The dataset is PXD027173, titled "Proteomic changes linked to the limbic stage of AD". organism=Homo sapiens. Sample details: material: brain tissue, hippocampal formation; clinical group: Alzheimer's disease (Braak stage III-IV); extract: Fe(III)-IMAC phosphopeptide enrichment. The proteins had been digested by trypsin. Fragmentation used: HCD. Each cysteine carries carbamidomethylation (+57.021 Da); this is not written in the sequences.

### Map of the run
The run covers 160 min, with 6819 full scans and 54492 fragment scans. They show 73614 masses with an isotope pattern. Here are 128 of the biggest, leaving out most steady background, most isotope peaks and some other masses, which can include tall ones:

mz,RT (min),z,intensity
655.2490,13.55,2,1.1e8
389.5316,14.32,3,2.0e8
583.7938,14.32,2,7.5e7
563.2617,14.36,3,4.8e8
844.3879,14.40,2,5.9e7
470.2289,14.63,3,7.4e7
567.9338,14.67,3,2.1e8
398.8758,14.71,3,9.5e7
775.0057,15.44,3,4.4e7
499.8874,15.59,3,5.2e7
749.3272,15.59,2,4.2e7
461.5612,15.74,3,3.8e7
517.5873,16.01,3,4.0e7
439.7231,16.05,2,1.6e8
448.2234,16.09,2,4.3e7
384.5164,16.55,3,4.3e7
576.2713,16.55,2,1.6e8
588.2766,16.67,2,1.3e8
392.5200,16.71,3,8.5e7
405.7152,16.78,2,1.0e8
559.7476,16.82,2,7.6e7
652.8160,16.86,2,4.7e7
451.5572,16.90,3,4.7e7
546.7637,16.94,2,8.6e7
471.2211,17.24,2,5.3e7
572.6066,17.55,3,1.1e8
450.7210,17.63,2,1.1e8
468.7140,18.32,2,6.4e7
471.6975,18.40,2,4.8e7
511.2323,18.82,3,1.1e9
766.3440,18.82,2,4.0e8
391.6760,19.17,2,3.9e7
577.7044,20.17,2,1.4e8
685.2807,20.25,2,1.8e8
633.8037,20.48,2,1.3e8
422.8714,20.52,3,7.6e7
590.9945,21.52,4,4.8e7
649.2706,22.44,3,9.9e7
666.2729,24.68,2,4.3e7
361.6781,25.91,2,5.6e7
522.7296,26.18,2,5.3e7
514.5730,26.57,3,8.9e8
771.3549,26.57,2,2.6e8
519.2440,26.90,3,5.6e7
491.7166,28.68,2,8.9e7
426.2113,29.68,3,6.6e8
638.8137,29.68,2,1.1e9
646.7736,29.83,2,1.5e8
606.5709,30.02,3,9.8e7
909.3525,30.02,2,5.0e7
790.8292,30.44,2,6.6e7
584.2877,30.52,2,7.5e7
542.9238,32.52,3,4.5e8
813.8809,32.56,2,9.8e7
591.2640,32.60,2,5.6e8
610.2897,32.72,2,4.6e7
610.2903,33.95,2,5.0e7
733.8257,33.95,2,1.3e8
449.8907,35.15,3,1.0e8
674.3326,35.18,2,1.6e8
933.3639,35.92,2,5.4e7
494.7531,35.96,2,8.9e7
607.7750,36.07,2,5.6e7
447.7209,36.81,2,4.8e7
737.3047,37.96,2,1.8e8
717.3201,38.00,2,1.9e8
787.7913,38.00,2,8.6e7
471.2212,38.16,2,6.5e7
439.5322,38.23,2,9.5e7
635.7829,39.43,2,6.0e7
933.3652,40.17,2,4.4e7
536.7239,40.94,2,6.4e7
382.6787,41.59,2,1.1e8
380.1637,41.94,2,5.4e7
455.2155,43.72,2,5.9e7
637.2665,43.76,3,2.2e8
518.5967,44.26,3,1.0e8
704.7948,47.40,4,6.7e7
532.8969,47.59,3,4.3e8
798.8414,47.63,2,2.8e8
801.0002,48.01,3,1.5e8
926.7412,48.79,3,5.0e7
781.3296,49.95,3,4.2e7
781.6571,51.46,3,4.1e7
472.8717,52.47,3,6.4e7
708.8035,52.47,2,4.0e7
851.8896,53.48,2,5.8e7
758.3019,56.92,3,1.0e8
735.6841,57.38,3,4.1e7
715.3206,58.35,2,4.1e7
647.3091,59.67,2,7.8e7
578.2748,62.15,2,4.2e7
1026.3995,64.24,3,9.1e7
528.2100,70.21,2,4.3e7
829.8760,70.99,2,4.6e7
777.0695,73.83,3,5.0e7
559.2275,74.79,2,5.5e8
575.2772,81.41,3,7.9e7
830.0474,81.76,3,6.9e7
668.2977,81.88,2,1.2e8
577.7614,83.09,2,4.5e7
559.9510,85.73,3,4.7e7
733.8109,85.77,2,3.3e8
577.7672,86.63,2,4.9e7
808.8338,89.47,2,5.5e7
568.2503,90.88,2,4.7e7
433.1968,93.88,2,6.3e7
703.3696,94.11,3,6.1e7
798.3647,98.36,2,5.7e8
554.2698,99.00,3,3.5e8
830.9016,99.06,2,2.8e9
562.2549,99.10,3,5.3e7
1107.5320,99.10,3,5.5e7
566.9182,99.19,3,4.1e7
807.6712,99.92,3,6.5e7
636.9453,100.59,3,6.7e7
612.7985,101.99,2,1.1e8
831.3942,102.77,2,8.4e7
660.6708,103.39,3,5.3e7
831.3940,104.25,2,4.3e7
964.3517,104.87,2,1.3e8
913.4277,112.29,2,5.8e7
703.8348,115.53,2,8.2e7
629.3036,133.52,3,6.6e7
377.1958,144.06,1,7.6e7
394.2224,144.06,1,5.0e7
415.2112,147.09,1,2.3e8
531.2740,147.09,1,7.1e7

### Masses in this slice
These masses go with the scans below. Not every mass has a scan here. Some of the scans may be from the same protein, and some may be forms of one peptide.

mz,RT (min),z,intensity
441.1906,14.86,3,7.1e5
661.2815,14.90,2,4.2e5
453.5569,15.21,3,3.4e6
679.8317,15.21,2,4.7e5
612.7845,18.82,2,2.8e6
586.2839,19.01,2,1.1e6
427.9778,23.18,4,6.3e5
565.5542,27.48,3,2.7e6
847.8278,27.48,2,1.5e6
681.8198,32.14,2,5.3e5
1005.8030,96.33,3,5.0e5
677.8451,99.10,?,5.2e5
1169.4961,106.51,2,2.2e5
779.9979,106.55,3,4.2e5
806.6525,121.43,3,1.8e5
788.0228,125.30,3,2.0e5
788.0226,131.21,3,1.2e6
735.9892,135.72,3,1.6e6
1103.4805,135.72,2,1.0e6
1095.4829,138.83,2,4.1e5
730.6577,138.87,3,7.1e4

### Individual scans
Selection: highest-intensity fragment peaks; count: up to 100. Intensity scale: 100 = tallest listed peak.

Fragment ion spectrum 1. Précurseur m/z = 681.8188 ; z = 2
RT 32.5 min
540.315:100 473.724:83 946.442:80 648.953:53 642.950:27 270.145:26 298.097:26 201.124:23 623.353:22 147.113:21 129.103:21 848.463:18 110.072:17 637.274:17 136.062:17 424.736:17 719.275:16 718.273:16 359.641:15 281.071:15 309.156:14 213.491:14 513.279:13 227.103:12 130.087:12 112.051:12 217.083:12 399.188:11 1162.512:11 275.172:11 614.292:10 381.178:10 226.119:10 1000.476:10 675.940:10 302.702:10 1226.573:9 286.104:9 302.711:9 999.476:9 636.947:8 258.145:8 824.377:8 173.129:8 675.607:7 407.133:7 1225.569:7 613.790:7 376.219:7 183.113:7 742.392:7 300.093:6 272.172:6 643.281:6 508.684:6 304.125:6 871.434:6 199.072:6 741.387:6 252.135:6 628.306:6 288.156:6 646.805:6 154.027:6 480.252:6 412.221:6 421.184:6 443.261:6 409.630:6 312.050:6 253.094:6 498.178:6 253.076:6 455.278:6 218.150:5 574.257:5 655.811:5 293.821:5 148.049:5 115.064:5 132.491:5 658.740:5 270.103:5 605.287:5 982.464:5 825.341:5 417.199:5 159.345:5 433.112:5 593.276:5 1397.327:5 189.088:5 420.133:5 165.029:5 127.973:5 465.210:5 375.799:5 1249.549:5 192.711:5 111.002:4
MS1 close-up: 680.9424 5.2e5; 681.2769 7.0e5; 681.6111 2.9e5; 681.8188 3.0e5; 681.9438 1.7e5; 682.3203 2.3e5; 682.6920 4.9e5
Best hit: LSSEPQT(ph)PPAQK 99%
Source protein: Microtubule-associated protein 1A (MAP1A, P78559)
Assignments: y1 +K at 147.113 | y2 +Q at 275.172 | y4 +PA at 443.261 | y5 +P at 540.315 | y8 +PQT(ph) at 946.442 | y8++ at 473.724 | y10 +SE at 1162.512 | y11 +S at 1249.549 | b2 +LS at 201.124 | b3 +S at 288.156 | b4 +E at 417.199 | y1-H2O at 129.103 | y1-NH3 at 130.087 | y2-NH3 at 258.145 | y6-H3PO4 at 623.353 | y8-H3PO4 at 848.463 | y8-H3PO4++ at 424.736 | y8-NH3++ at 465.210 | b2-H2O at 183.113 | b3-H2O at 270.145 | b4-H2O at 399.188 | a2 at 173.129 | SE-CO internal at 189.088 | SE-H2O internal at 199.072 | SE internal at 217.083 | PQ internal at 226.119 | EP internal at 227.103 | PQT(ph) internal at 407.133

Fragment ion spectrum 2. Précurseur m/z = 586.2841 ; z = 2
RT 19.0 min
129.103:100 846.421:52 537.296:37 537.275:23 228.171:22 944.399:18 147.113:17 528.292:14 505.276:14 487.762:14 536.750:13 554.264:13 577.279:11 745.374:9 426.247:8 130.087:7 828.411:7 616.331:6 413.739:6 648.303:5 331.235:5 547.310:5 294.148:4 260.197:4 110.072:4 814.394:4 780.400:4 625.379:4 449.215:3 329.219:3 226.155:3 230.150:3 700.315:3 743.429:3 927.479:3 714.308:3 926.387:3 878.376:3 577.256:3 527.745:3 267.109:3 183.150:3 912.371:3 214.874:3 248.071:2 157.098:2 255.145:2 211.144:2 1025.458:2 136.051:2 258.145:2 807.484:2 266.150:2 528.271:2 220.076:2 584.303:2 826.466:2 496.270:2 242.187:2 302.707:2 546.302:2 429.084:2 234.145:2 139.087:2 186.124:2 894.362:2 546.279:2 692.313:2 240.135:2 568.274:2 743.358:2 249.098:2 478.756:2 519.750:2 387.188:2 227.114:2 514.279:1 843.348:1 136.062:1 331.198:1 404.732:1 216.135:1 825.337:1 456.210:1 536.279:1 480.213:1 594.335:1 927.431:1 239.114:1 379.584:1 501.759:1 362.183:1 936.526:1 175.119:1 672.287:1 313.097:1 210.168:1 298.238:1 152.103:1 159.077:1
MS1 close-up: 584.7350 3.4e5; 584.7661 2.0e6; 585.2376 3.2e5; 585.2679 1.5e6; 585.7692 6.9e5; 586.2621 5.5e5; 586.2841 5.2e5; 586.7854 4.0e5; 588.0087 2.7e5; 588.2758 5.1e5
Best hit: VKTES(ph)SEALK 95%
Source protein: Microtubule-associated protein 1A (MAP1A, P78559)
Assignments: y1 +K at 147.113 | y2 +L at 260.197 | y3 +A at 331.235 | y5 +SE at 547.310 | y6 +S(ph) at 714.308 | y7 +E at 843.348 | y8 +T at 944.399 | y9++ +K at 536.750 | b2 +VK at 228.171 | b3 +T at 329.219 | b8 at 912.371 | b9 +L at 1025.458 | y1-H2O at 129.103 | y1-NH3 at 130.087 | y2-H2O at 242.187 | y6-H3PO4 at 616.331 | y7-H3PO4 at 745.374 | y7-H2O at 825.337 | y8-H3PO4 at 846.421 | y8-H2O at 926.387 | y9-H3PO4++ at 487.762 | y9-H2O++ at 527.745 | b2-NH3 at 211.144 | b7-H3PO4 at 743.358 | b8-H3PO4 at 814.394 | b8-H2O at 894.362 | b9-H3PO4 at 927.479 | parent-H3PO4++ at 537.296 | parent-H2O++ at 577.279 | KT internal at 230.150

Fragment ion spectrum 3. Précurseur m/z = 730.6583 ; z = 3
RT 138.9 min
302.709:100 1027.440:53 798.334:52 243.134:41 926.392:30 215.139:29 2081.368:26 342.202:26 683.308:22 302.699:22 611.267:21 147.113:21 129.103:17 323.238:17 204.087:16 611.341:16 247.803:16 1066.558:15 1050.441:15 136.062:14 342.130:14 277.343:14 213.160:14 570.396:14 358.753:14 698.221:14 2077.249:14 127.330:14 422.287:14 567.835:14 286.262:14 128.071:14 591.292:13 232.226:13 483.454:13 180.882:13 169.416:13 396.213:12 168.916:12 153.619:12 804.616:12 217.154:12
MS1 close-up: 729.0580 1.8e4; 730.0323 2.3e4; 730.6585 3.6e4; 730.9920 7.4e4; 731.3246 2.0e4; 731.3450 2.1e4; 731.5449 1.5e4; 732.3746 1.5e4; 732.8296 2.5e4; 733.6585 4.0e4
Best hit: ELVLSS(ph)PEDLTQDFEEMK 70% or ELVLS(ph)SPEDLTQDFEEMK 30%
Too few site-determining ions to place the modification firmly.
Source protein: Microtubule-associated protein 1A (MAP1A, P78559)
Assignments (best match): y1 +K at 147.113 | y5 at 683.308 | y6 +D at 798.334 | y7 +Q at 926.392 | y8 +T at 1027.440 | b2 +EL at 243.134 | b3 +V at 342.202 | b9 at 1050.441 | y1-H2O at 129.103 | b6-H3PO4 at 611.341 | a2 at 215.139 | PED internal at 342.130

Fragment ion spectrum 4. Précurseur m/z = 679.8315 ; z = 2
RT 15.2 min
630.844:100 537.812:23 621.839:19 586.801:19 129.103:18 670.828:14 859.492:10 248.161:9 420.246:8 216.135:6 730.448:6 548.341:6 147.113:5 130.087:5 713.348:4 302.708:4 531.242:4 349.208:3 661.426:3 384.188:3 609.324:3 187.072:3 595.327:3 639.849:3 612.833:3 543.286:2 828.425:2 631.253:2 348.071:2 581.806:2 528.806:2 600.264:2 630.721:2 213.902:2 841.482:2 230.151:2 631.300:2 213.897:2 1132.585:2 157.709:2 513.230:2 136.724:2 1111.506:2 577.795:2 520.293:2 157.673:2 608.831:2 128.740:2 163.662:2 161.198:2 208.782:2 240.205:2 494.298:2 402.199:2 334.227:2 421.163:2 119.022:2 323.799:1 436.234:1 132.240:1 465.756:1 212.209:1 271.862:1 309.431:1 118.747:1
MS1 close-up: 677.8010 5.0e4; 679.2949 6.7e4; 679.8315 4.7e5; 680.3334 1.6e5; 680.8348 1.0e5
Best hit: ADSKES(ph)LKATTK 99%
Source protein: Microtubule-associated protein 1A (MAP1A, P78559)
Assignments: y1 +K at 147.113 | y2 +T at 248.161 | y3 +T at 349.208 | y4 +A at 420.246 | y5 +K at 548.341 | y6 +L at 661.426 | y7 +S(ph) at 828.425 | y9++ +KE at 543.286 | y10++ +S at 586.801 | b2 +AD at 187.072 | b4 +SK at 402.199 | b5 +E at 531.242 | b10 at 1111.506 | y1-H2O at 129.103 | y1-NH3 at 130.087 | y2-H2O at 230.151 | y7-H3PO4 at 730.448 | y8-H3PO4 at 859.492 | y9-H3PO4++ at 494.298 | y10-H3PO4++ at 537.812 | y10-H2O++ at 577.795 | y11-H3PO4++ at 595.327 | b4-H2O at 384.188 | b5-H2O at 513.230 | b6-H3PO4 at 600.264 | b7-H3PO4 at 713.348 | parent-H3PO4++ at 630.844 | parent-H2O++ at 670.828 | SK internal at 216.135

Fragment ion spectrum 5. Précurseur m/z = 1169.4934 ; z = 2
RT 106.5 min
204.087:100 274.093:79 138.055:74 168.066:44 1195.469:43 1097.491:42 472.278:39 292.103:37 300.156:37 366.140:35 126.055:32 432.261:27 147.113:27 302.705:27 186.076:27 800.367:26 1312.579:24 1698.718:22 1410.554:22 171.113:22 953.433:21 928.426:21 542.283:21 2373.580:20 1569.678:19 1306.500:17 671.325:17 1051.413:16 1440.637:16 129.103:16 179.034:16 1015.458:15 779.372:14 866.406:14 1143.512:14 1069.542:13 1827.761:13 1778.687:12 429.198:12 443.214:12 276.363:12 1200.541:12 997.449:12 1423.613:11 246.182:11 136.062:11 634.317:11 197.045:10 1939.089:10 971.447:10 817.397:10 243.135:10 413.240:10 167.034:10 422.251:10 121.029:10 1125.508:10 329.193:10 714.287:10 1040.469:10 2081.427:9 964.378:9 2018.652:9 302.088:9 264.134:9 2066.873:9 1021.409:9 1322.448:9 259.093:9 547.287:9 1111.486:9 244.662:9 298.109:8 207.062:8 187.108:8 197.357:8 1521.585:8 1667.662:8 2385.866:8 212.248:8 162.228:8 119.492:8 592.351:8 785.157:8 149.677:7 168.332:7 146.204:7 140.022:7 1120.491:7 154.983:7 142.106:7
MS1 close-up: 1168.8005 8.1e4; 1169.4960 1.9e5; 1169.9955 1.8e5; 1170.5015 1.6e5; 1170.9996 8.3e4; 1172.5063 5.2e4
Best hit: VAELEEEQSQGSSSYS(ph)DWVK 95%
Source protein: Microtubule-associated protein 1A (MAP1A, P78559)
Assignments: y1 +K at 147.113 | y2 +V at 246.182 | y3 +W at 432.261 | y4 +D at 547.287 | y5 +S(ph) at 714.287 | y7 +SY at 964.378 | y8 +S at 1051.413 | y10 +GS at 1195.469 | y12 +SQ at 1410.554 | y14 +EQ at 1667.662 | b2 +VA at 171.113 | b3 +E at 300.156 | b4 +L at 413.240 | b5 +E at 542.283 | b6 +E at 671.325 | b7 +E at 800.367 | b8 +Q at 928.426 | b9 +S at 1015.458 | b10 +Q at 1143.512 | b11 +G at 1200.541 | y1-H2O at 129.103 | y6-H3PO4 at 779.372 | y7-H3PO4 at 866.406 | y8-H3PO4 at 953.433 | y9-H3PO4 at 1040.469 | y10-H3PO4 at 1097.491 | y11-NH3 at 1306.500 | y12-H3PO4 at 1312.579 | y13-H3PO4 at 1440.637 | y13-NH3 at 1521.585 | y14-H3PO4 at 1569.678 | y15-H3PO4 at 1698.718 | y15-H2O at 1778.687 | y16-H3PO4 at 1827.761 | b9-H2O at 997.449 | b10-H2O at 1125.508 | EL internal at 243.135 | EE internal at 259.093 | AELE internal at 443.214

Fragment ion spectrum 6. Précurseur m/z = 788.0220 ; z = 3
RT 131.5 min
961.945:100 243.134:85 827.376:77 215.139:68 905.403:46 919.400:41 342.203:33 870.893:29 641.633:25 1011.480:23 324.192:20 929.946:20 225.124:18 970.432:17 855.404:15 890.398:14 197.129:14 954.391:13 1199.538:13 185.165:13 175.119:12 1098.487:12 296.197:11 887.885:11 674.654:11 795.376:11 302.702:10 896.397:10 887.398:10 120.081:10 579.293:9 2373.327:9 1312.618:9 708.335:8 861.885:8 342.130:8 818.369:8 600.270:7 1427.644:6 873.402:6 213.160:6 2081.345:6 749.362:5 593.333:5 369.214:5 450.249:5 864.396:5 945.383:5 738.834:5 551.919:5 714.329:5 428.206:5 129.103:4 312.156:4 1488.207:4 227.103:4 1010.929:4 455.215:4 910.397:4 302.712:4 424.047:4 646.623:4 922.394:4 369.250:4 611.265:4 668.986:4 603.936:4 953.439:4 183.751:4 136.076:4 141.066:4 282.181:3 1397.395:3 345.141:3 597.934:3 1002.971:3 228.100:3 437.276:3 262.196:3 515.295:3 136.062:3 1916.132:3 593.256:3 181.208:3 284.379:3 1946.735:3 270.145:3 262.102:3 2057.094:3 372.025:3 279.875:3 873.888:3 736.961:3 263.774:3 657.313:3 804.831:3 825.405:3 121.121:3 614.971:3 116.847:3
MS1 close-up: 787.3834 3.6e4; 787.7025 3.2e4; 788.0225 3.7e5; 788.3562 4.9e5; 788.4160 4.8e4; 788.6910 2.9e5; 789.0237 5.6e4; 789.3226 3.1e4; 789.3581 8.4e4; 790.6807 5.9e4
Best hit: ELVLSS(ph)PEDLTQDFEEM(ox)KR 80% or ELVLS(ph)SPEDLTQDFEEM(ox)KR 15%
Too few site-determining ions to place the modification firmly.
Source protein: Microtubule-associated protein 1A (MAP1A, P78559)
Assignments (best match): y1 +R at 175.119 | y3 +M(ox)K at 450.249 | y4 +E at 579.293 | y5 +E at 708.335 | y6 +F at 855.404 | y6++ at 428.206 | y7 +D at 970.432 | y8 +Q at 1098.487 | y9 +T at 1199.538 | y9++ at 600.270 | y10 +L at 1312.618 | y11 +D at 1427.644 | y11++ at 714.329 | y13++ +PE at 827.376 | y15++ +SS(ph) at 954.391 | y16++ +L at 1010.929 | b2 +EL at 243.134 | b3 +V at 342.203 | y4-CH4SO at 515.295 | y13-CH4SO++ at 795.376 | y13-H2O++ at 818.369 | y14-H3PO4++ at 861.885 | y15-H3PO4++ at 905.403 | y15-CH4SO++ at 922.394 | y15-H2O++ at 945.383 | y16-H3PO4++ at 961.945 | y17-H3PO4++ at 1011.480 | b2-H2O at 225.124 | b3-H2O at 324.192 | b4-H2O at 437.276 | a2 at 215.139 | LV-CO internal at 185.165 | LV internal at 213.160 | PE internal at 227.103 | PED internal at 342.130 | TQD internal at 345.141 | PEDL internal at 455.215 | imm. F at 120.081

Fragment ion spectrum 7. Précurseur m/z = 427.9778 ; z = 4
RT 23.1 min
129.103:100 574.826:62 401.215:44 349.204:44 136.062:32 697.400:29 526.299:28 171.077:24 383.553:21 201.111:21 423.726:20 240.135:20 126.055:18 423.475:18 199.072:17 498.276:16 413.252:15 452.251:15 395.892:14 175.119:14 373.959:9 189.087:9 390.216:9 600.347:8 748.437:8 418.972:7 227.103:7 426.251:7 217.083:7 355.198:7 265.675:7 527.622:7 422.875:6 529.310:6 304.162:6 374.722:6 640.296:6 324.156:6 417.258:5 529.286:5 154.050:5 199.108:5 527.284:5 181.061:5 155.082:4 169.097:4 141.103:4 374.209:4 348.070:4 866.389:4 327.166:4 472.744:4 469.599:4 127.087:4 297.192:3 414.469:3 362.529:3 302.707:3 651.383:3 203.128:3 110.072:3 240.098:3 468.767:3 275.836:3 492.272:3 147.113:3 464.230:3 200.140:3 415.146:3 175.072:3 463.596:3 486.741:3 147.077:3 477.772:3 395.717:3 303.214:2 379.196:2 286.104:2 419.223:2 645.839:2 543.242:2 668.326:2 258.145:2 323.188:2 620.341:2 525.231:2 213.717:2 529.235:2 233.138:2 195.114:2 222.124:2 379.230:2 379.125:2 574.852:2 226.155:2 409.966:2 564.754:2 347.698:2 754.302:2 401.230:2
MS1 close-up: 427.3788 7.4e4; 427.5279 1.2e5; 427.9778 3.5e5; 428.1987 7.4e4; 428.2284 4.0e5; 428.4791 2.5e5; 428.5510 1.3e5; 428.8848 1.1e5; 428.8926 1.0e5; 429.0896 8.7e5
Best hit: ESSEKPPEKPAKPER 99%
Source protein: Microtubule-associated protein 1A (MAP1A, P78559)
Assignments: y1 +R at 175.119 | y2 +E at 304.162 | y3 +P at 401.215 | y3++ at 201.111 | y4 +K at 529.310 | y5 +A at 600.347 | y6 +P at 697.400 | y6++ at 349.204 | y6+++ at 233.138 | y7++ +K at 413.252 | y7+++ at 275.836 | y8++ +E at 477.772 | y9++ +P at 526.299 | y10++ +P at 574.826 | y10+++ at 383.553 | y11+++ +K at 426.251 | y13+++ +SE at 498.276 | y13++++ at 373.959 | y14+++ +S at 527.284 | y14++++ at 395.717 | b2 +ES at 217.083 | y8-H2O++ at 468.767 | b2-H2O at 199.072 | b3-H2O at 286.104 | b4-H2O at 415.146 | b5-H2O at 543.242 | b6-H2O at 640.296 | b8-H2O at 866.389 | b12-H2O++ at 645.839 | a2 at 189.087 | parent-H2O++++ at 423.475 | parent-NH3++++ at 423.726 | PA-CO internal at 141.103 | SS-CO internal at 147.077 | PA internal at 169.097 | SS internal at 175.072 | PP internal at 195.114 | PE-CO internal at 199.108 | AK internal at 200.140 | KP internal at 226.155 | PE internal at 227.103 | EK-H2O internal at 240.135 | EK internal at 258.145 | KPA internal at 297.192 | PPE internal at 324.156 | EKP internal at 355.198 | EKPP internal at 452.251 | PPEKPA internal at 620.341 | PEKPAK internal at 651.383 | y13++++ iso1 at 374.209 | y14+++ iso1 at 527.622

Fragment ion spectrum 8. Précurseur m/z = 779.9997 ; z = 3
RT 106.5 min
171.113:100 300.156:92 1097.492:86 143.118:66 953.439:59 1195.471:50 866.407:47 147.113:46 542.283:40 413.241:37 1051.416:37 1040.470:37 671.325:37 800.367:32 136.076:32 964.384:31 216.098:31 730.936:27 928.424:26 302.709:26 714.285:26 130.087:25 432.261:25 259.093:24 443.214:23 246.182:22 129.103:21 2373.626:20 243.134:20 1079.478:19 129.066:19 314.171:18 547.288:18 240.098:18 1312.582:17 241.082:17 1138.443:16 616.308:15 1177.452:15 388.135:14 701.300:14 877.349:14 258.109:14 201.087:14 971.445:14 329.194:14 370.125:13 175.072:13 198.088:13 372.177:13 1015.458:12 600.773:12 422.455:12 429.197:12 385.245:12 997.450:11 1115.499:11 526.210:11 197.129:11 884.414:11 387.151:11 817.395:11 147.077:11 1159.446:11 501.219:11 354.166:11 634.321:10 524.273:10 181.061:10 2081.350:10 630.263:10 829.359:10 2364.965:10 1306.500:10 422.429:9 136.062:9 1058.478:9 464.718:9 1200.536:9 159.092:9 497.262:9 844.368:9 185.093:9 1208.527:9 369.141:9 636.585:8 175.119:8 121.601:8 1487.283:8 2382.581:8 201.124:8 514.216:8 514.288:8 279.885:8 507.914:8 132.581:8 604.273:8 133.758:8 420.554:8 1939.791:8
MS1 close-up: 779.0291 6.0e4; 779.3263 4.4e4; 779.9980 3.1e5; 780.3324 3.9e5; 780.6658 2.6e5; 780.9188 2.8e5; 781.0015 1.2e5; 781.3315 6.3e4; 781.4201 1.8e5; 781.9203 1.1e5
Same neutral mass as scan 5, at another charge and at about the same time. Recurring here: that scan's y1, y2, y3, y4, y5, y7, y8 and y10.
Best hit: VAELEEEQSQGSSSYS(ph)DWVK 98%
Source protein: Microtubule-associated protein 1A (MAP1A, P78559)
Assignments: y1 +K at 147.113 | y2 +V at 246.182 | y3 +W at 432.261 | y4 +D at 547.288 | y5 +S(ph) at 714.285 | y6 +Y at 877.349 | y7 +S at 964.384 | y8 +S at 1051.416 | y8++ at 526.210 | y9 +S at 1138.443 | y10 +G at 1195.471 | b2 +VA at 171.113 | b3 +E at 300.156 | b4 +L at 413.241 | b5 +E at 542.283 | b6 +E at 671.325 | b7 +E at 800.367 | b8 +Q at 928.424 | b9 +S at 1015.458 | b11 +QG at 1200.536 | y1-H2O at 129.103 | y1-NH3 at 130.087 | y5-H3PO4 at 616.308 | y7-H3PO4 at 866.407 | y8-H3PO4 at 953.439 | y9-H3PO4 at 1040.470 | y10-H3PO4 at 1097.492 | y10-H2O at 1177.452 | y11-NH3 at 1306.500 | y12-H3PO4 at 1312.582 | b5-H2O at 524.273 | b9-H2O at 997.450 | a2 at 143.118 | a4 at 385.245 | a5 at 514.288 | SS-CO internal at 147.077 | SS internal at 175.072 | QS-H2O internal at 198.088 | AE internal at 201.087 | QS internal at 216.098 | EQ-H2O internal at 240.098 | EE-H2O internal at 241.082 | EL internal at 243.134 | EQ internal at 258.109 | EE internal at 259.093 | AEL internal at 314.171 | ELE-H2O internal at 354.166 | EEQ-H2O internal at 369.141 | EEE-H2O internal at 370.125 | ELE internal at 372.177 | EEQ internal at 387.151 | EEE internal at 388.135 | AELE internal at 443.214 | ELEE internal at 501.219 | imm. Y at 136.076 | imm. W at 159.092

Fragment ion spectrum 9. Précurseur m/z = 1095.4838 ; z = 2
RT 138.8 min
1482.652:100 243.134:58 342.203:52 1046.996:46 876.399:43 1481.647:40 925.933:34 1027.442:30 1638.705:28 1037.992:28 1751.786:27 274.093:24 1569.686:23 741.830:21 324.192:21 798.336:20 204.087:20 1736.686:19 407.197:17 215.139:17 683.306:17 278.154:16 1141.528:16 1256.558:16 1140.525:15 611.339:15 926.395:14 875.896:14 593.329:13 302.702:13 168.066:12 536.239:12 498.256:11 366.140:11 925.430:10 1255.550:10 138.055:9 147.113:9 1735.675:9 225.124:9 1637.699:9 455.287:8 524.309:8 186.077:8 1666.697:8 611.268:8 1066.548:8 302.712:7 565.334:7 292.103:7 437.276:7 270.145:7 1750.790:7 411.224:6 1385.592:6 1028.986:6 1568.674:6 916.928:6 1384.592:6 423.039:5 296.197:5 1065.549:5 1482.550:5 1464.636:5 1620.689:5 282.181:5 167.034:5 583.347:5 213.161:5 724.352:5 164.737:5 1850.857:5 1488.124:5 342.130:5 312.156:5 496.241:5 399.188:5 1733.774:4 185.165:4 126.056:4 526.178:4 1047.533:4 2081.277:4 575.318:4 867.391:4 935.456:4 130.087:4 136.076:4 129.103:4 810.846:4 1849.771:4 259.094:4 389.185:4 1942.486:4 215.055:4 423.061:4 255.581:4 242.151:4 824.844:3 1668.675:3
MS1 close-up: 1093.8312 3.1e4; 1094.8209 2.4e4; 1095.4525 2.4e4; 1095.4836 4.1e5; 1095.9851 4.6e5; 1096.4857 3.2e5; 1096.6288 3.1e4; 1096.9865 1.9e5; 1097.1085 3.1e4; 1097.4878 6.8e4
Best hit: ELVLS(ph)SPEDLTQDFEEMK 85% or ELVLSS(ph)PEDLTQDFEEMK 15%
Too few site-determining ions to place the modification firmly.
Source protein: Microtubule-associated protein 1A (MAP1A, P78559)
Assignments (best match): y1 +K at 147.113 | y2 +M at 278.154 | y3 +E at 407.197 | y4 +E at 536.239 | y5 +F at 683.306 | y6 +D at 798.336 | y7 +Q at 926.395 | y8 +T at 1027.442 | y9 +L at 1140.525 | y10 +D at 1255.550 | y11 +E at 1384.592 | y12 +P at 1481.647 | y13 +S at 1568.674 | y14 +S(ph) at 1735.675 | b2 +EL at 243.134 | b3 +V at 342.203 | b4 +L at 455.287 | y1-H2O at 129.103 | y1-NH3 at 130.087 | y3-H2O at 389.185 | y15-H3PO4 at 1750.790 | y15-H3PO4++ at 875.896 | y16-H3PO4++ at 925.430 | b2-H2O at 225.124 | b3-H2O at 324.192 | b4-H2O at 437.276 | b5-H3PO4 at 524.309 | b6-H3PO4 at 611.339 | b10-H3PO4 at 1065.549 | b14-NH3 at 1637.699 | a2 at 215.139 | PED internal at 342.130 | y9 iso1 at 1141.528 | y11 iso1 at 1385.592

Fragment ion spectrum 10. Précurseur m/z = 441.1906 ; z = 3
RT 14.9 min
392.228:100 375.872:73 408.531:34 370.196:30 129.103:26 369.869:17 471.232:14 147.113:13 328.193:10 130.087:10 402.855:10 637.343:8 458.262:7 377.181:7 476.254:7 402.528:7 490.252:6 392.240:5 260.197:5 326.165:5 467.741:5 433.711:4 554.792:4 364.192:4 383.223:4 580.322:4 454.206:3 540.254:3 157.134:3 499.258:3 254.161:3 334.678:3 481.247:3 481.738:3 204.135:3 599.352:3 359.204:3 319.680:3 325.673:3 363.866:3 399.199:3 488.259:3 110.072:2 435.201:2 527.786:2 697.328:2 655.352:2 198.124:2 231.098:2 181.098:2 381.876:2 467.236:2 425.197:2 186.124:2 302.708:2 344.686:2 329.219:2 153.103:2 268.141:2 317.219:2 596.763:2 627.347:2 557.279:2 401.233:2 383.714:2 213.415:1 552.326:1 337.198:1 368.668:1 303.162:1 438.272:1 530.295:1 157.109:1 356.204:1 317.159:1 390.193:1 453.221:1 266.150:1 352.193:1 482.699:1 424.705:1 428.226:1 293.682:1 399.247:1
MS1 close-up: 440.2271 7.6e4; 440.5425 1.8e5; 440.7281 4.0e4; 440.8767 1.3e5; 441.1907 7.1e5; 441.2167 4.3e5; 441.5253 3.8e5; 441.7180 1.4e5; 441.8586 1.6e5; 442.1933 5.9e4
Best hit: QRADS(ph)KES(ph)LK 99%
Source protein: Microtubule-associated protein 1A (MAP1A, P78559)
Assignments: y1 +K at 147.113 | y2 +L at 260.197 | b3 +QRA at 356.204 | b4 +D at 471.232 | y1-H2O at 129.103 | y1-NH3 at 130.087 | y3-H3PO4 at 329.219 | y4-H3PO4 at 458.262 | y5-H3PO4++ at 293.682 | y6-H3PO4++ at 377.181 | b2-NH3 at 268.141 | b4-H2O at 453.221 | b4-NH3 at 454.206 | b5-H3PO4 at 540.254 | b6-H3PO4++ at 334.678 | b7-H3PO4++ at 399.199 | b8-H3PO4++ at 482.699 | parent-H3PO4+++ at 408.531

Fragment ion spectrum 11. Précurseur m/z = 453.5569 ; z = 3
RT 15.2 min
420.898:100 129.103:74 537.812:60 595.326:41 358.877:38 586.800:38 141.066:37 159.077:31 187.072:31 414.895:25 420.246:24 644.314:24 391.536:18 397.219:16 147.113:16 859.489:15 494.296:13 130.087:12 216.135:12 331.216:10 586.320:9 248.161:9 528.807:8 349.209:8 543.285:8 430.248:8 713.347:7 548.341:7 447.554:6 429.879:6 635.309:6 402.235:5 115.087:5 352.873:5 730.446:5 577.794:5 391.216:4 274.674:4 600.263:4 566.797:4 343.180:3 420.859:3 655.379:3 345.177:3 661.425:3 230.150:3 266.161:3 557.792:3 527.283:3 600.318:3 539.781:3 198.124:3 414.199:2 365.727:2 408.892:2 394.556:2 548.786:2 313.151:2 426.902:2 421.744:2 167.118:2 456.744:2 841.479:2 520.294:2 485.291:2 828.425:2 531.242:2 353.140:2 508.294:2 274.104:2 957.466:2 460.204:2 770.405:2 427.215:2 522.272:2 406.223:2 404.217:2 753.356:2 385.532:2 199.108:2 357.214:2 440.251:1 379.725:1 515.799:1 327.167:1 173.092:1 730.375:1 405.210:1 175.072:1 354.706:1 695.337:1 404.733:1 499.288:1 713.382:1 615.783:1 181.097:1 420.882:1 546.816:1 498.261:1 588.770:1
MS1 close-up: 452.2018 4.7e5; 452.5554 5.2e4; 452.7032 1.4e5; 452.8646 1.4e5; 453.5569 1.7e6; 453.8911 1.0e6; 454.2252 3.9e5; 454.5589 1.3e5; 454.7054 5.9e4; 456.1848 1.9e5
The same neutral mass as scan 4, at another charge and at about the same time. Shared peaks include that scan's y2, y3, y4, y5, y6, y7, y9++ and y10++.
Best hit: ADSKES(ph)LKATTK 99%
Source protein: Microtubule-associated protein 1A (MAP1A, P78559)
Assignments: y1 +K at 147.113 | y2 +T at 248.161 | y3 +T at 349.209 | y4 +A at 420.246 | y5 +K at 548.341 | y5++ at 274.674 | y6 +L at 661.425 | y6++ at 331.216 | y7 +S(ph) at 828.425 | y8 +E at 957.466 | y9++ +K at 543.285 | y10++ +S at 586.800 | y10+++ at 391.536 | y11++ +D at 644.314 | y11+++ at 429.879 | b2 +AD at 187.072 | b3 +S at 274.104 | b5 +KE at 531.242 | y1-H2O at 129.103 | y1-NH3 at 130.087 | y2-H2O at 230.150 | y4-H2O at 402.235 | y5-NH3++ at 266.161 | y7-H3PO4 at 730.446 | y7-H3PO4++ at 365.727 | y8-H3PO4 at 859.489 | y8-H3PO4++ at 430.248 | y9-H3PO4++ at 494.296 | y10-H3PO4++ at 537.812 | y10-H2O++ at 577.794 | y11-H3PO4++ at 595.326 | y11-H2O++ at 635.309 | b6-H3PO4 at 600.263 | b7-H3PO4 at 713.347 | b9-H3PO4++ at 456.744 | b11-H3PO4++ at 557.792 | a2 at 159.077 | parent-H3PO4+++ at 420.898 | parent-H2O+++ at 447.554 | AT internal at 173.092 | SK-H2O internal at 198.124 | SK internal at 216.135 | SKE-H2O internal at 327.167 | SKE internal at 345.177 | DSKE internal at 460.204

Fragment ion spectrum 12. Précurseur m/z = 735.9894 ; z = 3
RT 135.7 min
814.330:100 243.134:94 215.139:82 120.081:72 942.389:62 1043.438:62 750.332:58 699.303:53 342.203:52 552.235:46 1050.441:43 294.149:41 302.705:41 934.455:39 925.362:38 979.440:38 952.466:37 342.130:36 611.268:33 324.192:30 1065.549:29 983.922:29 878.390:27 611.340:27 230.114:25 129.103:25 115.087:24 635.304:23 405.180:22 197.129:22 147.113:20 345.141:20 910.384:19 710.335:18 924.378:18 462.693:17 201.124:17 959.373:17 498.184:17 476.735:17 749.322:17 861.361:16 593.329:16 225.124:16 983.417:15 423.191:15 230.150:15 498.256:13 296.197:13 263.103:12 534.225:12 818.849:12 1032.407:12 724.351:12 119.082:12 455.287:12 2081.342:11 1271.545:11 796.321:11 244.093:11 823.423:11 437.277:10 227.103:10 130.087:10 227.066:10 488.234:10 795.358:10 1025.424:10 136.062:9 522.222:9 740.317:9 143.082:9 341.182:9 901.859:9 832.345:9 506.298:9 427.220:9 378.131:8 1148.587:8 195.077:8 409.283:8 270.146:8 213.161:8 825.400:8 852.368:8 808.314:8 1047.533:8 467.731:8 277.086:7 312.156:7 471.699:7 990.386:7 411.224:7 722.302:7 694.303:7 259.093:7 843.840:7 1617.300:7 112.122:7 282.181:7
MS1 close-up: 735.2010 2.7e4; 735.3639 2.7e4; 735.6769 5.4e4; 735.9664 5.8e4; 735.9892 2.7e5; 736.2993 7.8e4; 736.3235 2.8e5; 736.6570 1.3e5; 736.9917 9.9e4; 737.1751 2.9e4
Compared with scan 9, the neutral mass is about 15.99 Da heavier. Recurring here: that scan's b2, b3, b4 and y1. Shifted by that mass: scan 9's y2 to 294.149, y3 to 423.191, y4 to 552.235, y5 to 699.303, y6 to 814.330.
Best hit: ELVLSS(ph)PEDLTQDFEEM(ox)K 85% or ELVLS(ph)SPEDLTQDFEEM(ox)K 15%
Too few site-determining ions to place the modification firmly.
Source protein: Microtubule-associated protein 1A (MAP1A, P78559)
Assignments (best match): y1 +K at 147.113 | y2 +M(ox) at 294.149 | y3 +E at 423.191 | y4 +E at 552.235 | y5 +F at 699.303 | y6 +D at 814.330 | y7 +Q at 942.389 | y7++ at 471.699 | y8 +T at 1043.438 | y8++ at 522.222 | y10 +DL at 1271.545 | y12++ +PE at 749.322 | b2 +EL at 243.134 | b3 +V at 342.203 | b4 +L at 455.287 | b9 at 1050.441 | y1-H2O at 129.103 | y1-NH3 at 130.087 | y2-CH4SO at 230.150 | y3-H2O at 405.180 | y4-CH4SO at 488.234 | y4-H2O at 534.225 | y5-CH4SO at 635.304 | y6-CH4SO at 750.332 | y6-H2O at 796.321 | y7-CH4SO at 878.390 | y7-H2O at 924.378 | y7-NH3 at 925.362 | y7-H2O++ at 462.693 | y8-CH4SO at 979.440 | y8-H2O at 1025.424 | y12-H2O++ at 740.317 | b2-H2O at 225.124 | b3-H2O at 324.192 | b4-H2O at 437.277 | b6-H3PO4 at 611.340 | b9-H3PO4 at 952.466 | b10-H3PO4 at 1065.549 | a2 at 215.139 | LS internal at 201.124 | LV internal at 213.161 | PE internal at 227.103 | TQ internal at 230.114 | QD internal at 244.093 | EE internal at 259.093 | DF internal at 263.103 | EM(ox) internal at 277.086 | PED internal at 342.130 | TQD internal at 345.141 | imm. F at 120.081

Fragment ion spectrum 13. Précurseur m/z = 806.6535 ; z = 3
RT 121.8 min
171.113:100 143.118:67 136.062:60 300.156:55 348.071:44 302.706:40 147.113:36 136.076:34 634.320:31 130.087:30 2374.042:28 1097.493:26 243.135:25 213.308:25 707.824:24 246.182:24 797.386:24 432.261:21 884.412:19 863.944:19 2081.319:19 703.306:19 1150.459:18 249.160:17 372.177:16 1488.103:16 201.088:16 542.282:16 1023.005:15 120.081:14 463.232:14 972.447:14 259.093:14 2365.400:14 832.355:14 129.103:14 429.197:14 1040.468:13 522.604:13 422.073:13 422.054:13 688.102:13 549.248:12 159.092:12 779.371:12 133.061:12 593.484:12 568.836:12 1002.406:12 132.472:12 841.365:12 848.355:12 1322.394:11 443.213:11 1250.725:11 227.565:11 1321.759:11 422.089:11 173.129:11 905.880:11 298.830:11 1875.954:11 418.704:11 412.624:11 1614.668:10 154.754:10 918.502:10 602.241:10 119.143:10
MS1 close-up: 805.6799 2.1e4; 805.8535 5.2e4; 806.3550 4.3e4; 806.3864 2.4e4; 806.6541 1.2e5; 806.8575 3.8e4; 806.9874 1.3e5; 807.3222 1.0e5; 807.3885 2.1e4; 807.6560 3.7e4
Compared with scan 8, the neutral mass is about 79.96 Da heavier. Recurring here: scan 8's b2, b3, b5, y1, y2 and y3.
Best hit: VAELEEEQS(ph)QGS(ph)SSYSDWVK 70% or VAELEEEQS(ph)QGSS(ph)SYSDWVK 30%
Too few site-determining ions to place the modification firmly.
Source protein: Microtubule-associated protein 1A (MAP1A, P78559)
Assignments (best match): y1 +K at 147.113 | y2 +V at 246.182 | y3 +W at 432.261 | y5 +SD at 634.320 | y6 +Y at 797.386 | y7 +S at 884.412 | b2 +VA at 171.113 | b3 +E at 300.156 | b5 +LE at 542.282 | y1-H2O at 129.103 | y1-NH3 at 130.087 | y6-H2O at 779.371 | y9-H3PO4 at 1040.468 | y10-H3PO4 at 1097.493 | y10-H3PO4++ at 549.248 | a2 at 143.118 | ELE internal at 372.177 | AELE internal at 443.213 | imm. Y at 136.076 | imm. W at 159.092

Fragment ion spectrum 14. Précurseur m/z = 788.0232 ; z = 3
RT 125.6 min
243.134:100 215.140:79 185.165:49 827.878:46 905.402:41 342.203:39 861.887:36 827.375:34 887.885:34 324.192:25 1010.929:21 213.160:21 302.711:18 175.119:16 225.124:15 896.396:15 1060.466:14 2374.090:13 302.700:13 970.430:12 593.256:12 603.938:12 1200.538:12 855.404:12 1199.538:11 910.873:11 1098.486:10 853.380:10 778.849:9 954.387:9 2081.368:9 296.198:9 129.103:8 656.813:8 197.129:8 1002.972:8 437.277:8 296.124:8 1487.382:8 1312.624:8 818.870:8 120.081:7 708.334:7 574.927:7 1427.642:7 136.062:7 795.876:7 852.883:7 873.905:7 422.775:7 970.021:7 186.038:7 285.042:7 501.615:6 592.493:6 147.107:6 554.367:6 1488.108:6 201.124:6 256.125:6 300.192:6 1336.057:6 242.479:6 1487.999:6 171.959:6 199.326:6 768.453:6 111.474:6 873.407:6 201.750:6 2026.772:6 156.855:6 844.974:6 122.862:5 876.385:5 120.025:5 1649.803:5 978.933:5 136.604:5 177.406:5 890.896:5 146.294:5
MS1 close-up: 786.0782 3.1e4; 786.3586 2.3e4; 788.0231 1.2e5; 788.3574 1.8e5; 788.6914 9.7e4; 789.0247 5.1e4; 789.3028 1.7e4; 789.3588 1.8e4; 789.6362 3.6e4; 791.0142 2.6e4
Against scan 12, this peptide measures about 156.10 Da heavier. Shared peaks include scan 12's b2 and b3. Shifted by that mass: that scan's y4 to 708.334 (y5 here), y5 to 855.404 (y6 here), y6 to 970.430 (y7 here), y7 to 1098.486 (y8 here), y8 to 1199.538 (y9 here).
Best hit: ELVLSS(ph)PEDLTQDFEEM(ox)KR 99%
Source protein: Microtubule-associated protein 1A (MAP1A, P78559)
Assignments: y1 +R at 175.119 | y5 at 708.334 | y6 +F at 855.404 | y7 +D at 970.430 | y8 +Q at 1098.486 | y9 +T at 1199.538 | y10 +L at 1312.624 | y10++ at 656.813 | y11 +D at 1427.642 | y12++ +E at 778.849 | y13++ +P at 827.375 | y14++ +S(ph) at 910.873 | y15++ +S at 954.387 | y16++ +L at 1010.929 | y17++ +V at 1060.466 | b2 +EL at 243.134 | b3 +V at 342.203 | y13-NH3++ at 818.870 | y14-H3PO4++ at 861.887 | y15-H3PO4++ at 905.402 | y16-CH4SO++ at 978.933 | b2-H2O at 225.124 | b3-H2O at 324.192 | b4-H2O at 437.277 | a2 at 215.140 | LV-CO internal at 185.165 | LS internal at 201.124 | LV internal at 213.160 | VLS internal at 300.192 | imm. F at 120.081 | y13++ iso1 at 827.878 | y9 iso1 at 1200.538

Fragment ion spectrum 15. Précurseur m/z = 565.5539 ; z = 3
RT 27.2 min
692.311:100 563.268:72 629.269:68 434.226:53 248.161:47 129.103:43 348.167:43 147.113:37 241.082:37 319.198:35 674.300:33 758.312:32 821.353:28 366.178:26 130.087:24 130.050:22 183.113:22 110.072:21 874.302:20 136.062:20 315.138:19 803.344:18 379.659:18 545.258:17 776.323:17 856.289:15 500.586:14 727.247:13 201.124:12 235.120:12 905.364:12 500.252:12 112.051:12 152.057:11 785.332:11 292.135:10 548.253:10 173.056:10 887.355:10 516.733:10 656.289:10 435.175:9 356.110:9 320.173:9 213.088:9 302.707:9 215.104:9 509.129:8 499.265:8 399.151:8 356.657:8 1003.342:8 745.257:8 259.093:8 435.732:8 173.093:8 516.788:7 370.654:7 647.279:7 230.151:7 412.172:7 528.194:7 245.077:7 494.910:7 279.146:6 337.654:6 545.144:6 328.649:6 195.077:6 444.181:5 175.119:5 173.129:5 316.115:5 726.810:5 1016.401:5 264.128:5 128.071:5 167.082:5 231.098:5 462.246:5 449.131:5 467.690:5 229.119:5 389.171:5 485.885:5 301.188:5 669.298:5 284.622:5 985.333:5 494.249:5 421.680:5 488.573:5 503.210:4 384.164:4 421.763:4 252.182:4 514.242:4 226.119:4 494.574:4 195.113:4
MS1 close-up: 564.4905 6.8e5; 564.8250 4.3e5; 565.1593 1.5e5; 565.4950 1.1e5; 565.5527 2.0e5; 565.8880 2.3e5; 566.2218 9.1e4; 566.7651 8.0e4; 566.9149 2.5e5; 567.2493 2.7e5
Best hit: EVHPS(ph)DEEEEDATK 99%
Source protein: Microtubule-associated protein 1A (MAP1A, P78559)
Assignments: y1 +K at 147.113 | y2 +T at 248.161 | y3 +A at 319.198 | y4 +D at 434.226 | y5 +E at 563.268 | y6 +E at 692.311 | y7 +E at 821.353 | b2 +EV at 229.119 | b3 +H at 366.178 | b6 +PS(ph)D at 745.257 | b7 +E at 874.302 | b8 +E at 1003.342 | y1-H2O at 129.103 | y1-NH3 at 130.087 | y2-H2O at 230.151 | y3-H2O at 301.188 | y5-H2O at 545.258 | y6-H2O at 674.300 | y6-H2O++ at 337.654 | y7-H2O at 803.344 | b3-H2O at 348.167 | b6-H3PO4 at 647.279 | b6-H2O at 727.247 | b7-H3PO4 at 776.323 | b7-H2O at 856.289 | b8-H3PO4 at 905.364 | b8-H2O at 985.333 | a2 at 201.124 | AT internal at 173.093 | EE-CO internal at 231.098 | HP internal at 235.120 | EE-H2O internal at 241.082 | DE internal at 245.077 | EE internal at 259.093 | EDA internal at 316.115 | PS(ph)DE internal at 509.129 | imm. H at 110.072

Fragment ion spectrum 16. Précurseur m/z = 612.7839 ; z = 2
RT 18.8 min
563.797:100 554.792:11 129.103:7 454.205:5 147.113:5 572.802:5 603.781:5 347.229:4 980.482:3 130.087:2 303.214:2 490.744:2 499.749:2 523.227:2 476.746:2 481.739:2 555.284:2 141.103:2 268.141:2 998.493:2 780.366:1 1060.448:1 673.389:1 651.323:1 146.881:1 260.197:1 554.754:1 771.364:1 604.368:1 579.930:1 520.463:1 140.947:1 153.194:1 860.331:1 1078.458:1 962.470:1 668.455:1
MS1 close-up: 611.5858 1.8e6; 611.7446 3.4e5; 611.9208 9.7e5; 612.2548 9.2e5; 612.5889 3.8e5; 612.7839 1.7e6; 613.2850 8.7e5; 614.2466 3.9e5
Best hit: (pyro)-QRADS(ph)KESLK 99%
Source protein: Microtubule-associated protein 1A (MAP1A, P78559)
Assignments: y1 +K at 147.113 | y2 +L at 260.197 | y3 +S at 347.229 | y5 +KE at 604.368 | y6 +S(ph) at 771.364 | b2 +(pyro)-QR at 268.141 | b4 +AD at 454.205 | b9 at 1078.458 | y1-H2O at 129.103 | y1-NH3 at 130.087 | y6-H3PO4 at 673.389 | b5-H3PO4 at 523.227 | b6-H3PO4 at 651.323 | b7-H3PO4 at 780.366 | b7-H2O at 860.331 | b9-H3PO4 at 980.482 | b9-H2O at 1060.448 | b9-H3PO4++ at 490.744 | parent-H3PO4++ at 563.797 | parent-H2O++ at 603.781

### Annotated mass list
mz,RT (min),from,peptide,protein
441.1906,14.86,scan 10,QRADS(ph)KES(ph)LK,MAP1A
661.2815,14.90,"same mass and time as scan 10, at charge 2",QRADS(ph)KES(ph)LK,MAP1A
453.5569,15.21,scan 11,ADSKES(ph)LKATTK,MAP1A
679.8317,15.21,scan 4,ADSKES(ph)LKATTK,MAP1A
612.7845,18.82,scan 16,(pyro)-QRADS(ph)KESLK,MAP1A
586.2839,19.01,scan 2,VKTES(ph)SEALK,MAP1A
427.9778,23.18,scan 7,ESSEKPPEKPAKPER,MAP1A
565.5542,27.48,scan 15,EVHPS(ph)DEEEEDATK,MAP1A
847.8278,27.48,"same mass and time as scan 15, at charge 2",EVHPS(ph)DEEEEDATK,MAP1A
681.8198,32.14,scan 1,LSSEPQT(ph)PPAQK,MAP1A
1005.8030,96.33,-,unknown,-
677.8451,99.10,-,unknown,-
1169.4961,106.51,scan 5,VAELEEEQSQGSSSYS(ph)DWVK,MAP1A
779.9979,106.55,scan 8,VAELEEEQSQGSSSYS(ph)DWVK,MAP1A
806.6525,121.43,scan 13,VAELEEEQS(ph)QGS(ph)SSYSDWVK (site uncertain),MAP1A
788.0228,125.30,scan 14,ELVLSS(ph)PEDLTQDFEEM(ox)KR,MAP1A
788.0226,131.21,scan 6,ELVLSS(ph)PEDLTQDFEEM(ox)KR (site uncertain),MAP1A
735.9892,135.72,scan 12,ELVLSS(ph)PEDLTQDFEEM(ox)K (site uncertain),MAP1A
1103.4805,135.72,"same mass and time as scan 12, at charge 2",ELVLSS(ph)PEDLTQDFEEM(ox)K (site uncertain),MAP1A
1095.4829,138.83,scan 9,ELVLS(ph)SPEDLTQDFEEMK (site uncertain),MAP1A
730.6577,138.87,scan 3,ELVLSS(ph)PEDLTQDFEEMK (site uncertain),MAP1A

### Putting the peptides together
- Scans 1, 2, 3, 4, 5, 6, 7, 8, 9, 10, 11, 12, 13, 14, 15 and 16: 9 peptides of Microtubule-associated protein 1A (MAP1A, P78559). These scans cover residues 106-125, 315-328, 365-389, 498-509, 522-540 and 663-676 of its 2803 residues.